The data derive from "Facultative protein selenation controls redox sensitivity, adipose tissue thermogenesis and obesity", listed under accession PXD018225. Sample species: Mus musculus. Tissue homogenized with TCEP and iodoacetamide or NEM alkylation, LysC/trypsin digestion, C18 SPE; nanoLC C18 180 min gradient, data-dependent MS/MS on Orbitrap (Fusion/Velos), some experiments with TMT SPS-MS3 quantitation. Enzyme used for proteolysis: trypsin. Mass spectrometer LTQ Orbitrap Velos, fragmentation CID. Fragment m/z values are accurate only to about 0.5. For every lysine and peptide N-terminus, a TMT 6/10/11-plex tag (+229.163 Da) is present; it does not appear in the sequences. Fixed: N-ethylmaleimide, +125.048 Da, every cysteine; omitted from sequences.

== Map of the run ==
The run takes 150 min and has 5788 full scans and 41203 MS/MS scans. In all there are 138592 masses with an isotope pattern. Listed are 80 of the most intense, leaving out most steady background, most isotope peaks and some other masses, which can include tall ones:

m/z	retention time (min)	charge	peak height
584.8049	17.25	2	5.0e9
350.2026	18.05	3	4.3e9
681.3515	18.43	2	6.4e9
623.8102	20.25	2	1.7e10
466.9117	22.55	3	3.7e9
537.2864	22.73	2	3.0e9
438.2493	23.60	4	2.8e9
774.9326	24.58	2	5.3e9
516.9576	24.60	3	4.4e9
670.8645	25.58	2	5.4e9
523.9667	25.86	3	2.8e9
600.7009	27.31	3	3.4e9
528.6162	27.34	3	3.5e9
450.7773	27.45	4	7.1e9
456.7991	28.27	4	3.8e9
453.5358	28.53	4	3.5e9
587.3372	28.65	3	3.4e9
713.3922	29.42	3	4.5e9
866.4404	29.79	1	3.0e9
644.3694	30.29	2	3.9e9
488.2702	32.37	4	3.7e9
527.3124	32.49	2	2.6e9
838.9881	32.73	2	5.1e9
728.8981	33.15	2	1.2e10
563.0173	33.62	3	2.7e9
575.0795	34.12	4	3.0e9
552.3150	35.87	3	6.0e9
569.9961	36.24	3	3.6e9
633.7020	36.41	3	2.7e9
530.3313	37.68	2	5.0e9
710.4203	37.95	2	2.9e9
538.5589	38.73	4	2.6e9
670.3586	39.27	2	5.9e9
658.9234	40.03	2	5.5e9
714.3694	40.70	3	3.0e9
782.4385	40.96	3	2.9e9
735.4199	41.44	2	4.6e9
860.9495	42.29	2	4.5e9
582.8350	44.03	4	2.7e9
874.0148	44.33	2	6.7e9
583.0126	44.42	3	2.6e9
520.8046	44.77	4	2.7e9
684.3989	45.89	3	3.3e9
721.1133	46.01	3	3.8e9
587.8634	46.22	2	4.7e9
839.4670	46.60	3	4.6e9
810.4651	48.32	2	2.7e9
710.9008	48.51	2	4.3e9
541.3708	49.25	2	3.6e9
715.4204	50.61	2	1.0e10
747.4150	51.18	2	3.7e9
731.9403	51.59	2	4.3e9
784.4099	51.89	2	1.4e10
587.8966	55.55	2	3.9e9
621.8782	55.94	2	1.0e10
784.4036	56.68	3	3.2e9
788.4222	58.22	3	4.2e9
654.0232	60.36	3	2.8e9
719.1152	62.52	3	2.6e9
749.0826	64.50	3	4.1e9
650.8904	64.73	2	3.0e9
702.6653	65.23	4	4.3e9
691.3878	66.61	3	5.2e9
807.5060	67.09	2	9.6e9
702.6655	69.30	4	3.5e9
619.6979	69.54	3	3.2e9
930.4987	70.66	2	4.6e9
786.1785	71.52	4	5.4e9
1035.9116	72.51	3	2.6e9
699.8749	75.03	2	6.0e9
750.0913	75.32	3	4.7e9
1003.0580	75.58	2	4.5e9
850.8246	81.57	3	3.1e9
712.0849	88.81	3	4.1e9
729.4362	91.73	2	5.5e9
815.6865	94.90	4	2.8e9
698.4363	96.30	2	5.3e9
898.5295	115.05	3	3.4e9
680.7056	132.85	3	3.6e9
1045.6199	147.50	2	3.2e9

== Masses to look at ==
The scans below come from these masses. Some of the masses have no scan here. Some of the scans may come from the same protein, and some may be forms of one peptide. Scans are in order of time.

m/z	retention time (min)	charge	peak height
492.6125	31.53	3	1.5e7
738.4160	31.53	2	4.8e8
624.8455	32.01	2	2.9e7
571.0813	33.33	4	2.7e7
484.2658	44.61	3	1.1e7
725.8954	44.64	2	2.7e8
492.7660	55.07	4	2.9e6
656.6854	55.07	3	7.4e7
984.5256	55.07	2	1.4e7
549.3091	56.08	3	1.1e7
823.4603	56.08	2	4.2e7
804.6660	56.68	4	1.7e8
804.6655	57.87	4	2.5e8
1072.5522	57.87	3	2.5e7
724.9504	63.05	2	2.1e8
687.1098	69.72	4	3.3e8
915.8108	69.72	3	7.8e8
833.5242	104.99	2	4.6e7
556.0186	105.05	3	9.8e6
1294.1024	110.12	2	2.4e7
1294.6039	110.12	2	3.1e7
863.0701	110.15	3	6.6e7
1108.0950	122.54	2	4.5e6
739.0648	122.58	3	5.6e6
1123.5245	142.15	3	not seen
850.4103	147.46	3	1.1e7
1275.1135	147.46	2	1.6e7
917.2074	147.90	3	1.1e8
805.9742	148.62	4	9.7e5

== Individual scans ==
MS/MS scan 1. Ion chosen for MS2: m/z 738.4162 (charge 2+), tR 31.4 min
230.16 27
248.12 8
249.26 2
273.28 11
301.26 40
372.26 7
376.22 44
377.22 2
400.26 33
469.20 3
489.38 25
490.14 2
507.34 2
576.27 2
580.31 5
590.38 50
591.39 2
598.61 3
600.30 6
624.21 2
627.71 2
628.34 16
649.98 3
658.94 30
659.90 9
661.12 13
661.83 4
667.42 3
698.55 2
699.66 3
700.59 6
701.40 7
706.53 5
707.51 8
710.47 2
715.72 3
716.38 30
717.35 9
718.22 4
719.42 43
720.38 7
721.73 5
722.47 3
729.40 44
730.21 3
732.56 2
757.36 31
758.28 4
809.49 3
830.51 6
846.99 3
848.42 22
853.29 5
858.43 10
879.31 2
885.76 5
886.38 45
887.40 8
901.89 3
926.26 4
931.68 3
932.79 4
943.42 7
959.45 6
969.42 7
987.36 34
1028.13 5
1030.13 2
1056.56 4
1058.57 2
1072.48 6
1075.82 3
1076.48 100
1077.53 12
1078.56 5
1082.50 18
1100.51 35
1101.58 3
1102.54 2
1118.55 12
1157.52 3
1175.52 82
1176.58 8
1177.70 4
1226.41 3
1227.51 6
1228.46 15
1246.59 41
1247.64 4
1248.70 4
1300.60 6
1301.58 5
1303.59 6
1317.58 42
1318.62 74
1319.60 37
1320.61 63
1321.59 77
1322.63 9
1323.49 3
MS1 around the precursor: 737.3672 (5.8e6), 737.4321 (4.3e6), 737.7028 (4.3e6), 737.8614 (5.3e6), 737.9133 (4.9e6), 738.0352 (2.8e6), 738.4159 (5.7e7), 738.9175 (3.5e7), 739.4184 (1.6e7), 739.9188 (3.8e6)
Best match: AVCEETLK
How sure: 0.99
Runners-up: -
From: Citramalyl-CoA lyase, mitochondrial (Clybl, Q8R4N0)
Explained peaks: y(1) +K at 376.22, y(2) +L at 489.38, y(3) +T at 590.38, y(4) +E at 719.42, y(5) +E at 848.42, y(6) +C at 1076.48, y(7) +V at 1175.52, b(1) +A at 301.26, b(2) +V at 400.26, b(3) +C at 628.34, b(4) +E at 757.36, b(5) +E at 886.38, b(6) +T at 987.36, b(7) +L at 1100.51, y(4)-H2O at 701.40, y(5)-H2O at 830.51, y(6)-H2O at 1058.57, y(7)-H2O at 1157.52, b(6)-H2O at 969.42, b(7)-H2O at 1082.50, a(1) at 273.28, a(2) at 372.26, a(3) at 600.30, a(5) at 858.43, a(6) at 959.45, a(7) at 1072.48, p-H2O^2 at 729.40, y(1) isotope at 377.22, y(3) isotope at 591.39, y(4) isotope at 720.38, b(4) isotope at 758.28, b(5) isotope at 887.40, y(6) isotope at 1077.53, b(7) isotope at 1101.58, y(7) isotope at 1176.58

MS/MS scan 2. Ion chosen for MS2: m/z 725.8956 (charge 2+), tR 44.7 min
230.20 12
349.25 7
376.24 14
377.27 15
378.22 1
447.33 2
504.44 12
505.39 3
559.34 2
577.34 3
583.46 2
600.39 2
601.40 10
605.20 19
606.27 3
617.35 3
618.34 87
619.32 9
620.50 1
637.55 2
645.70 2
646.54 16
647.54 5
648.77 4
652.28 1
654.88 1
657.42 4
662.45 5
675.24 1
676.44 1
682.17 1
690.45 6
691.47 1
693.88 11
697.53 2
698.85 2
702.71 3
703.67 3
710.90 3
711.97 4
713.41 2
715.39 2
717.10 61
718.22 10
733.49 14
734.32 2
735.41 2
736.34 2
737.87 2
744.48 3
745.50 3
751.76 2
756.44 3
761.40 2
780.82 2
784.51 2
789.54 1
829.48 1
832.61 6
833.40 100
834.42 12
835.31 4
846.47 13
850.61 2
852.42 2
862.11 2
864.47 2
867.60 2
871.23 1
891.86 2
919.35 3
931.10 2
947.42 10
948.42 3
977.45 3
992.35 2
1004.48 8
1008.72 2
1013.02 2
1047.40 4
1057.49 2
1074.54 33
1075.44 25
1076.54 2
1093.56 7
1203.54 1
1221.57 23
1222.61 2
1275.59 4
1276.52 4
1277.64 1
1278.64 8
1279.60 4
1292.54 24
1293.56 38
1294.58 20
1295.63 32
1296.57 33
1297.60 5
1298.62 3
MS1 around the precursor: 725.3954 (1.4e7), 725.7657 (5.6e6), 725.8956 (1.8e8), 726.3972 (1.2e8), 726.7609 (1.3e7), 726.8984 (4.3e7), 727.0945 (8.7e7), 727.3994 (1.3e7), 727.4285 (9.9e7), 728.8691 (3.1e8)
Best match: FCLDNGAK
How sure: 0.99
Runners-up: -
From: Phosphoglycerate kinase 1 (Pgk1, P09411)
Explained peaks: y(1) +K at 376.24, y(2) +A at 447.33, y(3) +G at 504.44, y(4) +N at 618.34, y(5) +D at 733.49, y(6) +L at 846.47, y(7) +C at 1074.54, b(1) +F at 377.27, b(2) +C at 605.20, b(4) +LD at 833.40, b(5) +N at 947.42, b(6) +G at 1004.48, y(4)-NH3 at 601.40, a(1) at 349.25, a(2) at 577.34, a(3) at 690.45, p-H2O^2 at 717.10, b(1) isotope at 378.22, y(3) isotope at 505.39, b(2) isotope at 606.27, y(4) isotope at 619.32, y(5) isotope at 734.32, b(4) isotope at 834.42, b(5) isotope at 948.42

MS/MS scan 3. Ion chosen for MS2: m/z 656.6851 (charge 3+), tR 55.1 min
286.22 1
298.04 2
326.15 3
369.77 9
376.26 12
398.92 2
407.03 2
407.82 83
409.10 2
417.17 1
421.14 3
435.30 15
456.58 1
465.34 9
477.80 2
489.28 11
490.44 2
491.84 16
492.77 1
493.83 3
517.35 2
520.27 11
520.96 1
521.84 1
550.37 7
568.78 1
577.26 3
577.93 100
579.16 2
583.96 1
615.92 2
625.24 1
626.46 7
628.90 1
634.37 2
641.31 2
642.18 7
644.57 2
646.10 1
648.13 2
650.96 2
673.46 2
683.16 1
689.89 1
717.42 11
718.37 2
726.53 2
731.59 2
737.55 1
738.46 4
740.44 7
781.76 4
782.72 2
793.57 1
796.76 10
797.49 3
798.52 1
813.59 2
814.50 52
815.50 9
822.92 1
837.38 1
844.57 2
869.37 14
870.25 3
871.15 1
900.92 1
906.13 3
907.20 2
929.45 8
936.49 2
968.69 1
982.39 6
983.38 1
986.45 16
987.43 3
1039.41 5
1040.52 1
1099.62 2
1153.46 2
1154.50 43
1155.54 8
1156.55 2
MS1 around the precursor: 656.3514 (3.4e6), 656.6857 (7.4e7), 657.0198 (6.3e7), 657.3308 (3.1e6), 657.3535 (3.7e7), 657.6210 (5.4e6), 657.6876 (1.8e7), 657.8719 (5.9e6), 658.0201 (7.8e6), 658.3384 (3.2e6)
Best match: HEELMLGDPCLK
How sure: 0.99
Runners-up: -
From: Bifunctional glutamate/proline--tRNA ligase (Eprs1, Q8CGC7)
Explained peaks: y(1) +K at 376.26, y(2) +L at 489.28, y(3) +C at 717.42, y(4) +P at 814.50, y(4)^2 at 407.82, y(5) +D at 929.45, y(5)^2 at 465.34, y(6) +G at 986.45, y(6)^2 at 493.83, y(7) +L at 1099.62, y(7)^2 at 550.37, y(8)^2 +M at 615.92, b(4) at 738.46, b(4)^2 at 369.77, b(5) +M at 869.37, b(5)^2 at 435.30, b(6) +L at 982.39, b(6)^2 at 491.84, b(7) +G at 1039.41, b(7)^2 at 520.27, b(8) +D at 1154.50, b(8)^2 at 577.93, b(9)^2 +P at 626.46, b(10)^2 +C at 740.44, b(11)^2 +L at 796.76, y(2) isotope at 490.44, y(3) isotope at 718.37, y(4) isotope at 815.50, b(5) isotope at 870.25, b(6) isotope at 983.38, y(6) isotope at 987.43, b(7) isotope at 1040.52, b(8) isotope at 1155.54

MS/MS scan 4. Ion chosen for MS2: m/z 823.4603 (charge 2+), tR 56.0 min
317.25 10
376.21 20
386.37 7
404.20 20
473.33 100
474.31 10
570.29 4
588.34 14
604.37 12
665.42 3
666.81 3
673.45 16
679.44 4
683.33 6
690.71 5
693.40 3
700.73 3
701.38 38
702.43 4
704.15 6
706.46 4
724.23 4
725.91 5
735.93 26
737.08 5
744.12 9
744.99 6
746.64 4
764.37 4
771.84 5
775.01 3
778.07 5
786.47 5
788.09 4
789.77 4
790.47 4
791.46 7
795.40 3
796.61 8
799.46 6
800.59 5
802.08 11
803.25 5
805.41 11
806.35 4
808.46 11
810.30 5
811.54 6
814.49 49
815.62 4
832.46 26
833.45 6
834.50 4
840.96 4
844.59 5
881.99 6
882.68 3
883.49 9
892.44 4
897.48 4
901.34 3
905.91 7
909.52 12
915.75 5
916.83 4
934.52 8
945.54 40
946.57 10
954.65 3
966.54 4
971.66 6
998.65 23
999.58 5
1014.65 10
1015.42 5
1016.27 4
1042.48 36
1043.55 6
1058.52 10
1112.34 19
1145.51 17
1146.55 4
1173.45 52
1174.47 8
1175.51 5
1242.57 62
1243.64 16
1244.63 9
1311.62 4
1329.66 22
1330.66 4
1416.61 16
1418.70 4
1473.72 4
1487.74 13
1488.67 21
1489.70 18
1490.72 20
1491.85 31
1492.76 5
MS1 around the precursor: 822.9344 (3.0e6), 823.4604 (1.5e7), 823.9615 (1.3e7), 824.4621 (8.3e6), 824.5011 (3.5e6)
Best match: SSPSIICMPK
How sure: 0.99
Runners-up: -
From: CCR4-NOT transcription complex subunit 2 (Cnot2, Q8C5L3)
Explained peaks: y(2) +PK at 473.33, y(3) +M at 604.37, y(4) +C at 832.46, y(5) +I at 945.54, y(6) +I at 1058.52, y(7) +S at 1145.51, y(8) +P at 1242.57, y(9) +S at 1329.66, y(9)^2 at 665.42, b(1) +S at 317.25, b(2) +S at 404.20, b(4) +PS at 588.34, b(5) +I at 701.38, b(7) +IC at 1042.48, b(8) +M at 1173.45, y(9)-H2O at 1311.62, b(4)-H2O at 570.29, b(5)-H2O at 683.33, a(6) at 786.47, y(1) or a(2) at 376.21, y(2) isotope at 474.31, b(5) isotope at 702.43, y(4) isotope at 833.45, y(5) isotope at 946.57, b(7) isotope at 1043.55, y(7) isotope at 1146.55, b(8) isotope at 1174.47, y(8) isotope at 1243.64, y(9) isotope at 1330.66

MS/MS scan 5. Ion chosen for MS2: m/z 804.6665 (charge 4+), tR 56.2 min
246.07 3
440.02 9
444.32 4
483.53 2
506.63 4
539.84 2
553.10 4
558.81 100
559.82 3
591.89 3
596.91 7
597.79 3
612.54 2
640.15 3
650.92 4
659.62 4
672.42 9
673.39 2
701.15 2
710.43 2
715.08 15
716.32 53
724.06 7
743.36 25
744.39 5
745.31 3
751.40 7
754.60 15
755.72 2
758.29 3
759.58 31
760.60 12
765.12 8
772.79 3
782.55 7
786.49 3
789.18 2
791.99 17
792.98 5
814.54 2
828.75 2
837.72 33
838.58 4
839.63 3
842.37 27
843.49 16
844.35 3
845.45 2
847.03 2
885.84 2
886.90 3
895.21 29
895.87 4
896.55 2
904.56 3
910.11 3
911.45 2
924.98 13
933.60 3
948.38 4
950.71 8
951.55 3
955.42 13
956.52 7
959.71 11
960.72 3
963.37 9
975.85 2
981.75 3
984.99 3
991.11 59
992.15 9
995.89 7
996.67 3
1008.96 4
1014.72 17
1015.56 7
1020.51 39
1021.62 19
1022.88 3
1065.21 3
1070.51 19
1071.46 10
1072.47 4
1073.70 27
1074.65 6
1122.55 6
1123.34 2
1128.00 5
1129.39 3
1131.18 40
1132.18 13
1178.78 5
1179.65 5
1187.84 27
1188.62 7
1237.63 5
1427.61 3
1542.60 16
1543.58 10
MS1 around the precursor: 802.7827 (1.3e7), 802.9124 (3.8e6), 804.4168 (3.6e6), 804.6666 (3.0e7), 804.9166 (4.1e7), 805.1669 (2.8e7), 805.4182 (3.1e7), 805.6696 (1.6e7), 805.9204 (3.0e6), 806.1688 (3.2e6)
Best match: VDCAVLDCEDGVAENKKNEAR
How sure: 0.99
Runners-up: -
From: Citramalyl-CoA lyase, mitochondrial (Clybl, Q8R4N0)
Explained peaks: y(2) +AR at 246.07, y(9)^2 at 759.58, y(11)^2 +GV at 837.72, y(11)^3 at 558.81, y(12)^2 +D at 895.21, y(13)^2 +E at 959.71, y(14)^2 +C at 1073.70, y(14)^3 at 716.32, y(15)^2 +D at 1131.18, y(15)^3 at 754.60, y(16)^2 +L at 1187.84, y(19)^3 +CAV at 924.98, y(20)^3 +D at 963.37, b(2) +VD at 444.32, b(3) +C at 672.42, b(4) +A at 743.36, b(5) +V at 842.37, b(6) +L at 955.42, b(7) +D at 1070.51, b(9) +CE at 1427.61, b(10) +D at 1542.60, b(19)^3 at 991.11, b(20)^3 +A at 1014.72, y(13)-H2O^2 at 950.71, b(3) isotope at 673.39, b(4) isotope at 744.39, b(5) isotope at 843.49, b(6) isotope at 956.52, b(7) isotope at 1071.46, b(10) isotope at 1543.58

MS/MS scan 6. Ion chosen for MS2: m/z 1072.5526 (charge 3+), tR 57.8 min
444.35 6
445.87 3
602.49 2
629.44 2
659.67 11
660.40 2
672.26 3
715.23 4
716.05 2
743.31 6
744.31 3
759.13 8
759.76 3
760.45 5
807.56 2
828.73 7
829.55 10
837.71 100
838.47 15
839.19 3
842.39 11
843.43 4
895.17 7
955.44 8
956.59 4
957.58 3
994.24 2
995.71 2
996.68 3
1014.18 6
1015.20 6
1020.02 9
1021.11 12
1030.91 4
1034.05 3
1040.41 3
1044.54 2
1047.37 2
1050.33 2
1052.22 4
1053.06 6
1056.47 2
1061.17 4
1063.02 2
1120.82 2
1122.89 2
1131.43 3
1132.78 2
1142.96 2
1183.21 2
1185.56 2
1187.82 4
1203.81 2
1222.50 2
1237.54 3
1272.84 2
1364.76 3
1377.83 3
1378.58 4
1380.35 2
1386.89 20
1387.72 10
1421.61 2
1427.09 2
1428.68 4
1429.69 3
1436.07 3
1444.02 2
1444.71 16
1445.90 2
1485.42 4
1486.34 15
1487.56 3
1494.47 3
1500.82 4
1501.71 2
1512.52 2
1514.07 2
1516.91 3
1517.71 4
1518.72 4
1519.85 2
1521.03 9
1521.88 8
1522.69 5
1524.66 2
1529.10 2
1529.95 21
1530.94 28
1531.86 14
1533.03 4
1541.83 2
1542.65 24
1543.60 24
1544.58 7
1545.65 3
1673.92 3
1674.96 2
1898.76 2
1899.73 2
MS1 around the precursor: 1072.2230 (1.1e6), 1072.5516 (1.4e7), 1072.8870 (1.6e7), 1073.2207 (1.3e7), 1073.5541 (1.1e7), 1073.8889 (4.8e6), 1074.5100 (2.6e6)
Same neutral mass as scan 5, at another charge, but 2 min later. Recurring here: scan 5's b(3), b(4), b(5), b(6), b(10), y(11)^2, y(12)^2 and y(16)^2.
Best match: VDCAVLDCEDGVAENKKNEAR
How sure: 0.99
Runners-up: -
From: Citramalyl-CoA lyase, mitochondrial (Clybl, Q8R4N0)
Explained peaks: y(6) at 1203.81, y(7)^2 +N at 659.67, y(11) at 1673.92, y(11)^2 at 837.71, y(12)^2 +D at 895.17, y(16)^2 at 1187.82, y(18)^2 +AV at 1272.84, y(19)^2 +C at 1386.89, b(2) +VD at 444.35, b(3) +C at 672.26, b(4) +A at 743.31, b(5) +V at 842.39, b(6) +L at 955.44, b(10) at 1542.65, b(14) at 1898.76, b(20)^2 at 1521.03, y(5)-NH3 at 829.55, y(9)-NH3 at 1500.82, b(4) isotope at 744.31, b(5) isotope at 843.43, b(6) isotope at 956.59, y(9)-NH3 isotope at 1501.71, b(10) isotope at 1543.60, y(11) isotope at 1674.96, b(14) isotope at 1899.73

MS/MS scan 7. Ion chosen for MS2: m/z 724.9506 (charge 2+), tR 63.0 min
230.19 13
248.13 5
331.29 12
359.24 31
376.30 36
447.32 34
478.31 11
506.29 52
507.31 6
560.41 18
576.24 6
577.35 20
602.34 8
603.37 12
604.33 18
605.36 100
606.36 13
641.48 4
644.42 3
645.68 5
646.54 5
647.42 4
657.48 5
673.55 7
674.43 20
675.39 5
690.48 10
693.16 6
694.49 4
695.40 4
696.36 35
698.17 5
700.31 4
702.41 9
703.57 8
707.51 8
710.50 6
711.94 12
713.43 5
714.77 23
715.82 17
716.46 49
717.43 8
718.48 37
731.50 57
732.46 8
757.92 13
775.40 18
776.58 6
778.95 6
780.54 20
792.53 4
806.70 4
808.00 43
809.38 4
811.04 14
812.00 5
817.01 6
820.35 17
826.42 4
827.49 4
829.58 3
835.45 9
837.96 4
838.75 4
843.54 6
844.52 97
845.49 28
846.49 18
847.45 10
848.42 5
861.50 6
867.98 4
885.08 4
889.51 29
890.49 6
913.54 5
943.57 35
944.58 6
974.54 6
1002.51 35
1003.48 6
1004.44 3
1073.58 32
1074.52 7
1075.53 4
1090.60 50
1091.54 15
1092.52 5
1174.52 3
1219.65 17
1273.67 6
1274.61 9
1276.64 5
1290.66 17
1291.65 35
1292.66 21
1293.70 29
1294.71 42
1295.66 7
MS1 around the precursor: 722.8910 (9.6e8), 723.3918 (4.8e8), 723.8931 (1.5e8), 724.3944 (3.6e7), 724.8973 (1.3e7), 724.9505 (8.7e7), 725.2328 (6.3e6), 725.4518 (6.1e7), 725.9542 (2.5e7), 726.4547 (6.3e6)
Best match: EFVLGNLAK
How sure: 0.99
Runners-up: -
From: Alanine aminotransferase 2 (Gpt2, Q8BGT5)
Explained peaks: y(1) +K at 376.30, y(2) +A at 447.32, y(3) +L at 560.41, y(4) +N at 674.43, y(5) +G at 731.50, y(6) +L at 844.52, y(7) +V at 943.57, y(8) +F at 1090.60, b(1) +E at 359.24, b(2) +F at 506.29, b(3) +V at 605.36, b(4) +L at 718.48, b(5) +G at 775.40, b(6) +N at 889.51, b(7) +L at 1002.51, b(8) +A at 1073.58, y(4)-NH3 at 657.48, y(5)-H2O at 713.43, a(1) at 331.29, a(2) at 478.31, a(3) at 577.35, a(4) at 690.48, a(6) at 861.50, a(7) at 974.54, b(2) isotope at 507.31, b(3) isotope at 606.36, y(4) isotope at 675.39, y(5) isotope at 732.46, b(5) isotope at 776.58, y(6) isotope at 845.49, b(6) isotope at 890.49, y(7) isotope at 944.58, b(7) isotope at 1003.48, b(8) isotope at 1074.52, y(8) isotope at 1091.54

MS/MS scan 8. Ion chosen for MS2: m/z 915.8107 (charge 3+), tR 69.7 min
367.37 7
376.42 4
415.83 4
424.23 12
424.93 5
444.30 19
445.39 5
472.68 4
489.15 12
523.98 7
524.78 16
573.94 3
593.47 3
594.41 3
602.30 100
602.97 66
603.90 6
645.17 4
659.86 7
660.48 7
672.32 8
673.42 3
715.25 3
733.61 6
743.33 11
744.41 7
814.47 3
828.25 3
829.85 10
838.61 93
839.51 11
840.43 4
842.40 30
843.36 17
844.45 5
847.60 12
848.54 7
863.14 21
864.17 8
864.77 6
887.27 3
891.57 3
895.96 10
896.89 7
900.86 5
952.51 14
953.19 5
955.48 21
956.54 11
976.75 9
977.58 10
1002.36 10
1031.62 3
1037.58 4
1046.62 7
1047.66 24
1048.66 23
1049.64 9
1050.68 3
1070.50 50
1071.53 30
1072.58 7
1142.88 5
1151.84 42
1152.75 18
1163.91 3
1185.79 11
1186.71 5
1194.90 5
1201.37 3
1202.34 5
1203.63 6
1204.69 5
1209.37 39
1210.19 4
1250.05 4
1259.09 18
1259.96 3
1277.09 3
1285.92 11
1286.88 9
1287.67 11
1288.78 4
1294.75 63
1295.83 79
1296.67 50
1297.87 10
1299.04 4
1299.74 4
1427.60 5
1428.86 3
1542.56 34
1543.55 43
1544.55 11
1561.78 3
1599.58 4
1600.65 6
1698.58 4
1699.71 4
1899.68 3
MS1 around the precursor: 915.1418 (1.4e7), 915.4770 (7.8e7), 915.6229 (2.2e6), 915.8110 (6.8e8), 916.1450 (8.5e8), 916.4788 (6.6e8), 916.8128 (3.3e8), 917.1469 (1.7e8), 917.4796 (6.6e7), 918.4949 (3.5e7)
Compared with scan 6, the neutral mass is about 470.23 Da lighter. Recurring here: that scan's b(2), b(3), b(4), b(5), b(6) and b(10). Moved by the same mass, divided by the ion's charge: that scan's y(6) to 733.61 (y(2) here), y(7)^2 to 424.23 (y(3)^2 here), y(11) to 1203.63 (y(7) here), y(11)^2 to 602.30 (y(7)^2 here), y(12)^2 to 659.86 (y(8)^2 here).
Best match: VDCAVLDCEDGVAENKK
How sure: 0.99
Runners-up: -
From: Citramalyl-CoA lyase, mitochondrial (Clybl, Q8R4N0)
Explained peaks: y(2) +KK at 733.61, y(2)^2 at 367.37, y(3) +N at 847.60, y(3)^2 at 424.23, y(4) +E at 976.75, y(5) +A at 1047.66, y(5)^2 at 524.78, y(6)^2 +V at 573.94, y(7) +G at 1203.63, y(7)^2 at 602.30, y(8)^2 +D at 659.86, y(10)^2 +CE at 838.61, y(11)^2 +D at 895.96, y(12)^2 +L at 952.51, y(13)^2 +V at 1002.36, y(14)^2 +A at 1037.58, y(15)^2 +C at 1151.84, y(16)^2 +D at 1209.37, b(2) +VD at 444.30, b(3) +C at 672.32, b(4) +A at 743.33, b(5) +V at 842.40, b(6) +L at 955.48, b(7) +D at 1070.50, b(9) +CE at 1427.60, b(10) +D at 1542.56, b(11) +G at 1599.58, b(12) +V at 1698.58, b(16)^2 or y(7)-H2O at 1185.79, b(2) isotope at 445.39, b(3) isotope at 673.42, b(4) isotope at 744.41, b(5) isotope at 843.36, y(3) isotope at 848.54, b(6) isotope at 956.54, b(7) isotope at 1071.53, y(7) isotope at 1204.69, b(12) isotope at 1699.71

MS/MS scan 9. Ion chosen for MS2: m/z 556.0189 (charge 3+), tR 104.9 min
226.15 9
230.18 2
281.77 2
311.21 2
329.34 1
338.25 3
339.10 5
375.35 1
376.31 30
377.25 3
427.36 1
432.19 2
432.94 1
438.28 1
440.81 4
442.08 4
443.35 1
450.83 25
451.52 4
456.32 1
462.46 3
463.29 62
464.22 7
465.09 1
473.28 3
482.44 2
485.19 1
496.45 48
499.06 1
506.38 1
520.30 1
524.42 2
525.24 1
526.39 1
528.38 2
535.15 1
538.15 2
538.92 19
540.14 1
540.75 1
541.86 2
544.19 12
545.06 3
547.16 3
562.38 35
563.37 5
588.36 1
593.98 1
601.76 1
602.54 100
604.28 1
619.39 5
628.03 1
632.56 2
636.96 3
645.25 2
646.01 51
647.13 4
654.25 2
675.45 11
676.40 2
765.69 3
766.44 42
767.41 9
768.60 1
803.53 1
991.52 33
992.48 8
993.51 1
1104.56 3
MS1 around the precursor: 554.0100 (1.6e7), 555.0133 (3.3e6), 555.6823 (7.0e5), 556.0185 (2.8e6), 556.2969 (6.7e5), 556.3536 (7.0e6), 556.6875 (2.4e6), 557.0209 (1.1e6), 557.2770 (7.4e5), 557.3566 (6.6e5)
Best match: ILYFPQIVSK
How sure: 0.99
Runners-up: -
From: Isochorismatase domain-containing protein 2B (Isoc2b, Q9DCC7)
Explained peaks: y(1) +K at 376.31, y(2) +S at 463.29, y(3) +V at 562.38, y(4) +I at 675.45, y(4)^2 at 338.25, y(5) +Q at 803.53, y(6)^2 +P at 450.83, b(3) +ILY at 619.39, b(4) +F at 766.44, b(6) +PQ at 991.52, b(6)^2 at 496.45, b(7) +I at 1104.56, b(8)^2 +V at 602.54, b(9)^2 +S at 646.01, b(9)-H2O^2 at 636.96, y(1) isotope at 377.25, y(2) isotope at 464.22, y(3) isotope at 563.37, y(4) isotope at 676.40, b(4) isotope at 767.41, b(6) isotope at 992.48

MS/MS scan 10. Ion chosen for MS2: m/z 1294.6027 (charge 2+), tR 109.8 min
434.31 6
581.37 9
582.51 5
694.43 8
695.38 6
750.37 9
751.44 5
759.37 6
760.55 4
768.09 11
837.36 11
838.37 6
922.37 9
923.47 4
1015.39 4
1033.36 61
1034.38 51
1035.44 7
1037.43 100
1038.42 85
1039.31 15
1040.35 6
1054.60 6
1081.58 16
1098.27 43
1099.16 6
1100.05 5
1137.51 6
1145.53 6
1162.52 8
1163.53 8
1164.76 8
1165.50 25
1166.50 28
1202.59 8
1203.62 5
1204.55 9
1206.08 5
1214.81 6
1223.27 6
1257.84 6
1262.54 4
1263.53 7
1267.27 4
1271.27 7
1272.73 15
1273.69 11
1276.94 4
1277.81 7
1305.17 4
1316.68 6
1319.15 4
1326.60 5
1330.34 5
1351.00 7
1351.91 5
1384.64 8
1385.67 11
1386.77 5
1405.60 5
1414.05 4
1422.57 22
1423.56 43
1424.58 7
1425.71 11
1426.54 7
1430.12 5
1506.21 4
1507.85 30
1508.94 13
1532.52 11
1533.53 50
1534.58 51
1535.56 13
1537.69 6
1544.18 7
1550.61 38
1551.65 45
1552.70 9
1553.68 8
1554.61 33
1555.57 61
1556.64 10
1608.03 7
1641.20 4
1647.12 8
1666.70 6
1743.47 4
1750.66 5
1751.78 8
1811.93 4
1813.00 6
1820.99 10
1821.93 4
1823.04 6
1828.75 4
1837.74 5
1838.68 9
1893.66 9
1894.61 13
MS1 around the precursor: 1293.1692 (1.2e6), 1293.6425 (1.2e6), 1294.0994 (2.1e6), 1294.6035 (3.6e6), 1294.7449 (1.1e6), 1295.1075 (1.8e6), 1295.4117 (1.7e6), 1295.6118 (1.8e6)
Best match: GFFICDQPYEPVSPYSCR isolated at M+1
How sure: 0.95
Runners-up: -
From: Bifunctional glutamate/proline--tRNA ligase (Eprs1, Q8CGC7)
Explained peaks: y(5) at 750.37, y(6) +S at 837.36, y(8) +PV at 1033.36, y(9) +E at 1162.52, y(11) +PY at 1422.57, y(12) +Q at 1550.61, y(14) +CD at 1893.66, b(2) +GF at 434.31, b(3) +F at 581.37, b(4) +I at 694.43, b(5) +C at 922.37, b(6) +D at 1037.43, b(7) +Q at 1165.50, b(8) +P at 1262.54, b(9) +Y at 1425.71, b(10) +E at 1554.61, b(12) +PV at 1750.66, b(13) +S at 1837.74, y(8)-H2O at 1015.39, y(11)-NH3 at 1405.60, b(10)-NH3 at 1537.69, a(7) at 1137.51, y(5) isotope at 751.44, y(6) isotope at 838.37, b(5) isotope at 923.47, b(9) isotope at 1426.54, y(12) isotope at 1551.65, y(14) isotope at 1894.61

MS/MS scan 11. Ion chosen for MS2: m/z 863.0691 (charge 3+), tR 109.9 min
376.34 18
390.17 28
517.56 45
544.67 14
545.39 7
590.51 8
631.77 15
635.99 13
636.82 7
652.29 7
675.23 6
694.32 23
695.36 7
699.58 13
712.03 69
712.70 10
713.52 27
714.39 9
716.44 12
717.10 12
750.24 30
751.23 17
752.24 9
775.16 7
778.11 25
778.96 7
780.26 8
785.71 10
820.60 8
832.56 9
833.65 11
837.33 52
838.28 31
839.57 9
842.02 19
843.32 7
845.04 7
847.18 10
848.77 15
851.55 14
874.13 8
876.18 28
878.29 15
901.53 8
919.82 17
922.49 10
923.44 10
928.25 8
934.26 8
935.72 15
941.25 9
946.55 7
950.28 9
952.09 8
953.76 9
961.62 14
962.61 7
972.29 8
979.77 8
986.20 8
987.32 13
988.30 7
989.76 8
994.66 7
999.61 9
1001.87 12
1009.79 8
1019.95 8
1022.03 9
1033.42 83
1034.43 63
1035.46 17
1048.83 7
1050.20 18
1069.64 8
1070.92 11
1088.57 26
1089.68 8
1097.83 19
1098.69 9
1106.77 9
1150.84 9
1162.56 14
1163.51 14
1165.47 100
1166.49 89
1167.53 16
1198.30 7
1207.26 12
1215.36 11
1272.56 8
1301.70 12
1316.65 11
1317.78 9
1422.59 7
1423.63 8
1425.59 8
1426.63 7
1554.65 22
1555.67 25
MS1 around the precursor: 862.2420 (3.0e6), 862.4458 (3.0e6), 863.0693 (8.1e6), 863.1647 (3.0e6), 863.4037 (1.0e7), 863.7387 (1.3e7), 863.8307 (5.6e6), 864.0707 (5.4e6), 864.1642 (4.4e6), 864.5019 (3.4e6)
Best match: GFFICDQPYEPVSPYSCR
How sure: 0.90
Runners-up: -
From: Bifunctional glutamate/proline--tRNA ligase (Eprs1, Q8CGC7)
Explained peaks: y(5) at 750.24, y(6) +S at 837.33, y(8) +PV at 1033.42, y(8)^2 at 517.56, y(9) +E at 1162.56, y(11) +PY at 1422.59, y(11)^2 at 712.03, y(17)^2 at 1150.84, b(4) at 694.32, b(5) +C at 922.49, b(7) +DQ at 1165.47, b(9) +PY at 1425.59, b(9)^2 at 713.52, b(10) +E at 1554.65, b(10)^2 at 778.11, b(12)^2 +PV at 876.18, b(17)^2 at 1207.26, b(4) isotope at 695.36, y(5) isotope at 751.23, y(6) isotope at 838.28, y(8) isotope at 1034.43, b(7) isotope at 1166.49, b(9) isotope at 1426.63, b(10) isotope at 1555.67

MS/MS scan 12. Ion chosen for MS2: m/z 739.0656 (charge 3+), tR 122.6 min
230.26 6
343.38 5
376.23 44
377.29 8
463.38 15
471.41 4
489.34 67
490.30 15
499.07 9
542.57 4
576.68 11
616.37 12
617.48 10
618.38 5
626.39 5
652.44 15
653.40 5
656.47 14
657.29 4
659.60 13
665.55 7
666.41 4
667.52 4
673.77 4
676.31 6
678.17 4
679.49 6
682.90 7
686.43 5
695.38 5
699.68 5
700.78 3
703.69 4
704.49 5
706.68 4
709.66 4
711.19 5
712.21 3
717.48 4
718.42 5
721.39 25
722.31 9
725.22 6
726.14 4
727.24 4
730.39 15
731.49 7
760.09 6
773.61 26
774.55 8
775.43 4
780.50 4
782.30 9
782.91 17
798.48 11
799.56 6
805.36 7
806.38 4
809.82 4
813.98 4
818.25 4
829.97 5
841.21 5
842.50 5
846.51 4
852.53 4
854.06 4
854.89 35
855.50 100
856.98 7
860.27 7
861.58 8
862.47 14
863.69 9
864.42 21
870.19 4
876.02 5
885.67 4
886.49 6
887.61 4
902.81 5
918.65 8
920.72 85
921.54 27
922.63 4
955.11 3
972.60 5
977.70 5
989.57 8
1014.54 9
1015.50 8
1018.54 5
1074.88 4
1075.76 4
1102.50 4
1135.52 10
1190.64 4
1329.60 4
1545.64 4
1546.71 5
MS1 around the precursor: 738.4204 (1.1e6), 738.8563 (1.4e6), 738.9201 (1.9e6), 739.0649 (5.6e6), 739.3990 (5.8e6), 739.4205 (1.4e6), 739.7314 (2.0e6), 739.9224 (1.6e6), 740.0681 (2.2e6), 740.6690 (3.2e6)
Best match: IVQDLSESCFSYLK
How sure: 0.99
Runners-up: -
From: Conserved oligomeric Golgi complex subunit 2 (Cog2, Q921L5)
Explained peaks: y(1) +K at 376.23, y(2) +L at 489.34, y(3) +Y at 652.44, y(5) +FS at 886.49, b(5) at 798.48, b(7) +SE at 1014.54, b(9) +SC at 1329.60, b(11)^2 +FS at 782.30, b(13)^2 +YL at 920.72, y(4)-H2O at 721.39, b(5)-H2O at 780.50, b(9)-H2O^2 at 656.47, b(11)-NH3 at 1546.71, b(11)-H2O^2 at 773.61, b(12)-H2O^2 at 854.89, y(1) isotope at 377.29, y(2) isotope at 490.30, y(3) isotope at 653.40, y(4)-H2O isotope at 722.31, b(5) isotope at 799.56

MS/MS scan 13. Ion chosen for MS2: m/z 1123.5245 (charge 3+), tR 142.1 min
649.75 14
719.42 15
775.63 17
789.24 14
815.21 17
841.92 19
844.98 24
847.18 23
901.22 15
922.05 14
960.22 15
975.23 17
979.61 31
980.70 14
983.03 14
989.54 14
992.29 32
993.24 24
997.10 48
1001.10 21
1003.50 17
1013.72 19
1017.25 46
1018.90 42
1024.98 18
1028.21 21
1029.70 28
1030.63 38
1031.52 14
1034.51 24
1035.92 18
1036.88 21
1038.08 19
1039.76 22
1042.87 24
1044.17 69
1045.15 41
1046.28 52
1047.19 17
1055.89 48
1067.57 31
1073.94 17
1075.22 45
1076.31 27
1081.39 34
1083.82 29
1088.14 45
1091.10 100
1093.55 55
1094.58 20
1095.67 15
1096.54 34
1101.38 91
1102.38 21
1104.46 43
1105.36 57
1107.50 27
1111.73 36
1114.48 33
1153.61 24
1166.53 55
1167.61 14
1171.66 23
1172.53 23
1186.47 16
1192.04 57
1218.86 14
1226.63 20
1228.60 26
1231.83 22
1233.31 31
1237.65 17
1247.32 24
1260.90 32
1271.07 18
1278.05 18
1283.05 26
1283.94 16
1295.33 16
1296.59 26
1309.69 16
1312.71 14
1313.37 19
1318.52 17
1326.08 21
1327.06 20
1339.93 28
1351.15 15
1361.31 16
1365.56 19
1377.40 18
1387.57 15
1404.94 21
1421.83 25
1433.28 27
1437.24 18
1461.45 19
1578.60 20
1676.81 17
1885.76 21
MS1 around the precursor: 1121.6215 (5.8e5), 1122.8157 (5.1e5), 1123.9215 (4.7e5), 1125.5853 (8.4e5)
Best match: not identified

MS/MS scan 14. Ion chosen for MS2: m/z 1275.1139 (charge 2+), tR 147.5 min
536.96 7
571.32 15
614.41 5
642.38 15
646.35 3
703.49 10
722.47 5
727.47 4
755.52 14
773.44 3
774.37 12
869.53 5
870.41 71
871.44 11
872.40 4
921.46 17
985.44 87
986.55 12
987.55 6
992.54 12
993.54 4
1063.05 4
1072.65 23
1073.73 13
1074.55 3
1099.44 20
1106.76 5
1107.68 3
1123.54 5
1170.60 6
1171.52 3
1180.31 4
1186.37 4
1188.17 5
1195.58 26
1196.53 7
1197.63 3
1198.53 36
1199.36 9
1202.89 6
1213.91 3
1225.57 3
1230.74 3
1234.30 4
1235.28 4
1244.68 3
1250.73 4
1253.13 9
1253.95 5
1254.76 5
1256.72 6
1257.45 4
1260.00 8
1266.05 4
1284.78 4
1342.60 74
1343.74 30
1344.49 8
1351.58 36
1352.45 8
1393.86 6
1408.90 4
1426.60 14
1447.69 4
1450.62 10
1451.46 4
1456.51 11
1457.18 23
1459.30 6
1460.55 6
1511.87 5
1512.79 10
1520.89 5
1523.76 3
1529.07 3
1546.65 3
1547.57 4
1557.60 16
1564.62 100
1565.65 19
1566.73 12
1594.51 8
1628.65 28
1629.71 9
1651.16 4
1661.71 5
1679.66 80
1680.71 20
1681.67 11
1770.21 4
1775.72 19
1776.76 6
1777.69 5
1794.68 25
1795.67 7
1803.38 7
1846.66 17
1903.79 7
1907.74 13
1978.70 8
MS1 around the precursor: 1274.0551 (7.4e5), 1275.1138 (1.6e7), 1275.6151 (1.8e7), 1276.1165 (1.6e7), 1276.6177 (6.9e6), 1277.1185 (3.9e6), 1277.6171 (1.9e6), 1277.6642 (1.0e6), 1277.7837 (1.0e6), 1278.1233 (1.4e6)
Best match: ICALDDNVCMAFAGLTADAR
How sure: 0.99
Runners-up: -
From: Proteasome subunit alpha type-7 (Psma7, Q9Z2U0)
Explained peaks: y(6) at 646.35, y(7) +G at 703.49, y(8) +A at 774.37, y(9) +F at 921.46, y(10) +A at 992.54, y(11) +M at 1123.54, y(12) +C at 1351.58, y(13) +V at 1450.62, y(14) +N at 1564.62, y(15) +D at 1679.66, y(16) +D at 1794.68, y(17) +L at 1907.74, b(2) +IC at 571.32, b(3) +A at 642.38, b(4) +L at 755.52, b(5) +D at 870.41, b(6) +D at 985.44, b(7) +N at 1099.44, b(8) +V at 1198.53, b(9) +C at 1426.60, b(10) +M at 1557.60, b(11) +A at 1628.65, b(12) +F at 1775.72, b(13) +A at 1846.66, b(14) +G at 1903.79, y(14)-H2O at 1546.65, y(14)-NH3 at 1547.57, y(15)-H2O at 1661.71, a(3) at 614.41, a(4) at 727.47, a(8) at 1170.60, p-H2O^2 at 1266.05, b(5) isotope at 871.44, b(6) isotope at 986.55, y(10) isotope at 993.54, b(8) isotope at 1199.36, y(12) isotope at 1352.45, y(13) isotope at 1451.46, y(14) isotope at 1565.65, b(11) isotope at 1629.71, y(15) isotope at 1680.71, y(16) isotope at 1795.67

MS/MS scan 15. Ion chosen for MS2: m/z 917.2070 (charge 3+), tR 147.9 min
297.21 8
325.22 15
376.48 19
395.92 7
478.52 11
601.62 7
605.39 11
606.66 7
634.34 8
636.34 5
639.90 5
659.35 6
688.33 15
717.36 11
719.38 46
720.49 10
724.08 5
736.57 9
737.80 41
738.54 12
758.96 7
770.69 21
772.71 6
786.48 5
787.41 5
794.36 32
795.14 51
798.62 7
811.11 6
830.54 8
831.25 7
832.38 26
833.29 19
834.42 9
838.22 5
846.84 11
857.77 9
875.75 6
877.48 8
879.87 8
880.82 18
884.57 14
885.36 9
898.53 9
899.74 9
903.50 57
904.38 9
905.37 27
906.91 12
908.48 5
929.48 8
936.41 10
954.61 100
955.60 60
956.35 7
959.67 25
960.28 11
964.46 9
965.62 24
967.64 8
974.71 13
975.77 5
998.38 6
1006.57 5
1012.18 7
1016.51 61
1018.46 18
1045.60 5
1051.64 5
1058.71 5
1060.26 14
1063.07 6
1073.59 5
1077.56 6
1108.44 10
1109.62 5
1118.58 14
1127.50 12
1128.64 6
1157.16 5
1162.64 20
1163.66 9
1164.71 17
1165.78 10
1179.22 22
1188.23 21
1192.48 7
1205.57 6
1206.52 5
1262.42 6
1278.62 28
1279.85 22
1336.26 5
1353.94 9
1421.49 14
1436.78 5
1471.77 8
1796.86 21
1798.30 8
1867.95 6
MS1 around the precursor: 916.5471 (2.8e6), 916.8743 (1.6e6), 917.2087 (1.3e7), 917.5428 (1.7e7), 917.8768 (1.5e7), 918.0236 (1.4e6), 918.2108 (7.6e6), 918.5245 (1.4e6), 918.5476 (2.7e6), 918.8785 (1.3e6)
Best match: TLVNLLAPLNPVLSTAALDCK
How sure: 0.99
Runners-up: -
From: Large ribosomal subunit protein mL65 (Mrps30, Q9D0G0)
Explained peaks: y(1) +K at 376.48, y(3) +DC at 719.38, y(4) +L at 832.38, y(5) +A at 903.50, y(6) +A at 974.71, y(8) +ST at 1162.64, y(11) +PVL at 1471.77, y(11)^2 at 736.57, y(14)^2 +PLN at 898.53, b(5) at 770.69, b(7) +LA at 954.61, b(8) +P at 1051.64, b(9) +L at 1164.71, b(10) +N at 1278.62, b(10)^2 at 639.90, b(12)^2 +PV at 737.80, b(13)^2 +L at 794.36, b(14)^2 +S at 838.22, b(17)^2 +TAA at 959.67, b(18)^2 +L at 1016.51, b(19)^2 +D at 1073.59, y(10)^2 or b(11)^2 at 688.33, y(3) isotope at 720.49, y(5) isotope at 904.38, b(7) isotope at 955.60, y(6) isotope at 975.77, y(8) isotope at 1163.66, b(9) isotope at 1165.78

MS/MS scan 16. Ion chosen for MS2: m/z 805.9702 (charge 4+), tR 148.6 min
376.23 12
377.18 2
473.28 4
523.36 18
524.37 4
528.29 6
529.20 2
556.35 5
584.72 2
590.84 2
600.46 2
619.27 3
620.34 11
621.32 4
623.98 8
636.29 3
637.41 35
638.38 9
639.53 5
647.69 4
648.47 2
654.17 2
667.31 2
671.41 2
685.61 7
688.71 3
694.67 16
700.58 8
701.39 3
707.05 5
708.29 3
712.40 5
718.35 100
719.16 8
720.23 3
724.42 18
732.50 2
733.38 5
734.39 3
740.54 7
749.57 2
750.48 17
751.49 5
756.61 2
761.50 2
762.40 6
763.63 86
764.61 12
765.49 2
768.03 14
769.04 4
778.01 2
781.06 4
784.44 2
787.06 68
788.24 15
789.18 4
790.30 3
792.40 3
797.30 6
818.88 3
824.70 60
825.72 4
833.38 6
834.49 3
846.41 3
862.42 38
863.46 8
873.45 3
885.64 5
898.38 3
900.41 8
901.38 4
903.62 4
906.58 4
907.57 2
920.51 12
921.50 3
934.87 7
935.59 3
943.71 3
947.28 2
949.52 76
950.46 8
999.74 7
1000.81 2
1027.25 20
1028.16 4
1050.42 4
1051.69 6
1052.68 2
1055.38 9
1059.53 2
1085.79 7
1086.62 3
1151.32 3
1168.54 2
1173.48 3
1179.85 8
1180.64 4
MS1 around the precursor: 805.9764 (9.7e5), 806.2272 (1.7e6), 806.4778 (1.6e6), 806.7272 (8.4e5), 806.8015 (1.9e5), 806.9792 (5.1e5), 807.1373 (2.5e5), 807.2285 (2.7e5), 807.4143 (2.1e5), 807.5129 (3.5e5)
Best match: KLEQPMNLIPFVETAMGLLNFK
How sure: 0.99
Runners-up: -
From: Citramalyl-CoA lyase, mitochondrial (Clybl, Q8R4N0)
Explained peaks: y(1) +K at 376.23, y(2) +F at 523.36, y(3) +N at 637.41, y(4) +L at 750.48, y(6) +GL at 920.51, y(7) +M at 1051.69, b(2) +KL at 700.58, b(9)^2 at 763.63, y(3)-NH3 at 620.34, y(1) isotope at 377.18, y(2) isotope at 524.37, y(3)-NH3 isotope at 621.32, y(3) isotope at 638.38, b(2) isotope at 701.39, y(4) isotope at 751.49, y(6) isotope at 921.50, y(7) isotope at 1052.68

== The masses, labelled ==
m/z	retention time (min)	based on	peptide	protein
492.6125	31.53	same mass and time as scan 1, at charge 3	AVCEETLK	Clybl
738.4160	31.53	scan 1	AVCEETLK	Clybl
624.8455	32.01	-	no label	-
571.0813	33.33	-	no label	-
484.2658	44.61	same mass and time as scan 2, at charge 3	FCLDNGAK	Pgk1
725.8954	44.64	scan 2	FCLDNGAK	Pgk1
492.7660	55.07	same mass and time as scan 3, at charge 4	HEELMLGDPCLK	Eprs1
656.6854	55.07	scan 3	HEELMLGDPCLK	Eprs1
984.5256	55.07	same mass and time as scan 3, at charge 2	HEELMLGDPCLK	Eprs1
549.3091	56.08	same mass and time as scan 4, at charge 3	SSPSIICMPK	Cnot2
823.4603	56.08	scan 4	SSPSIICMPK	Cnot2
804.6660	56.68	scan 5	VDCAVLDCEDGVAENKKNEAR	Clybl
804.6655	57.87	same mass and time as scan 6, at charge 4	VDCAVLDCEDGVAENKKNEAR	Clybl
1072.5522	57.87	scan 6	VDCAVLDCEDGVAENKKNEAR	Clybl
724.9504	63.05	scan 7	EFVLGNLAK	Gpt2
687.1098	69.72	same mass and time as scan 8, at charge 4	VDCAVLDCEDGVAENKK	Clybl
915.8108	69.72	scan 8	VDCAVLDCEDGVAENKK	Clybl
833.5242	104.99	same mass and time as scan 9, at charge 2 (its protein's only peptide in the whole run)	ILYFPQIVSK	Isoc2b (rests on one peptide)
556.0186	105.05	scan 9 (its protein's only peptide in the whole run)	ILYFPQIVSK	Isoc2b (rests on one peptide)
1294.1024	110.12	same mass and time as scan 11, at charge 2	GFFICDQPYEPVSPYSCR	Eprs1
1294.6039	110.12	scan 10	GFFICDQPYEPVSPYSCR isolated at M+1	Eprs1
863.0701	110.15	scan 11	GFFICDQPYEPVSPYSCR	Eprs1
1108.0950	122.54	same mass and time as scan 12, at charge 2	IVQDLSESCFSYLK	Cog2
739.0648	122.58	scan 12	IVQDLSESCFSYLK	Cog2
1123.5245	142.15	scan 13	no label	-
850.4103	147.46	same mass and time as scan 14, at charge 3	ICALDDNVCMAFAGLTADAR	Psma7
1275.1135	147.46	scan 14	ICALDDNVCMAFAGLTADAR	Psma7
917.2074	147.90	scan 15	TLVNLLAPLNPVLSTAALDCK	Mrps30
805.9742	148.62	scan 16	KLEQPMNLIPFVETAMGLLNFK	Clybl

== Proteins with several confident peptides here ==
- Scans 1, 5, 6, 8 and 16: 4 peptides of Citramalyl-CoA lyase, mitochondrial (Clybl, Q8R4N0). These scans cover residues 65-85 and 157-186 of its 338 residues.
- Scans 3, 10 and 11: 2 peptides of Bifunctional glutamate/proline--tRNA ligase (Eprs1, Q8CGC7). These scans cover residues 651-662 and 676-693 of its 1512 residues.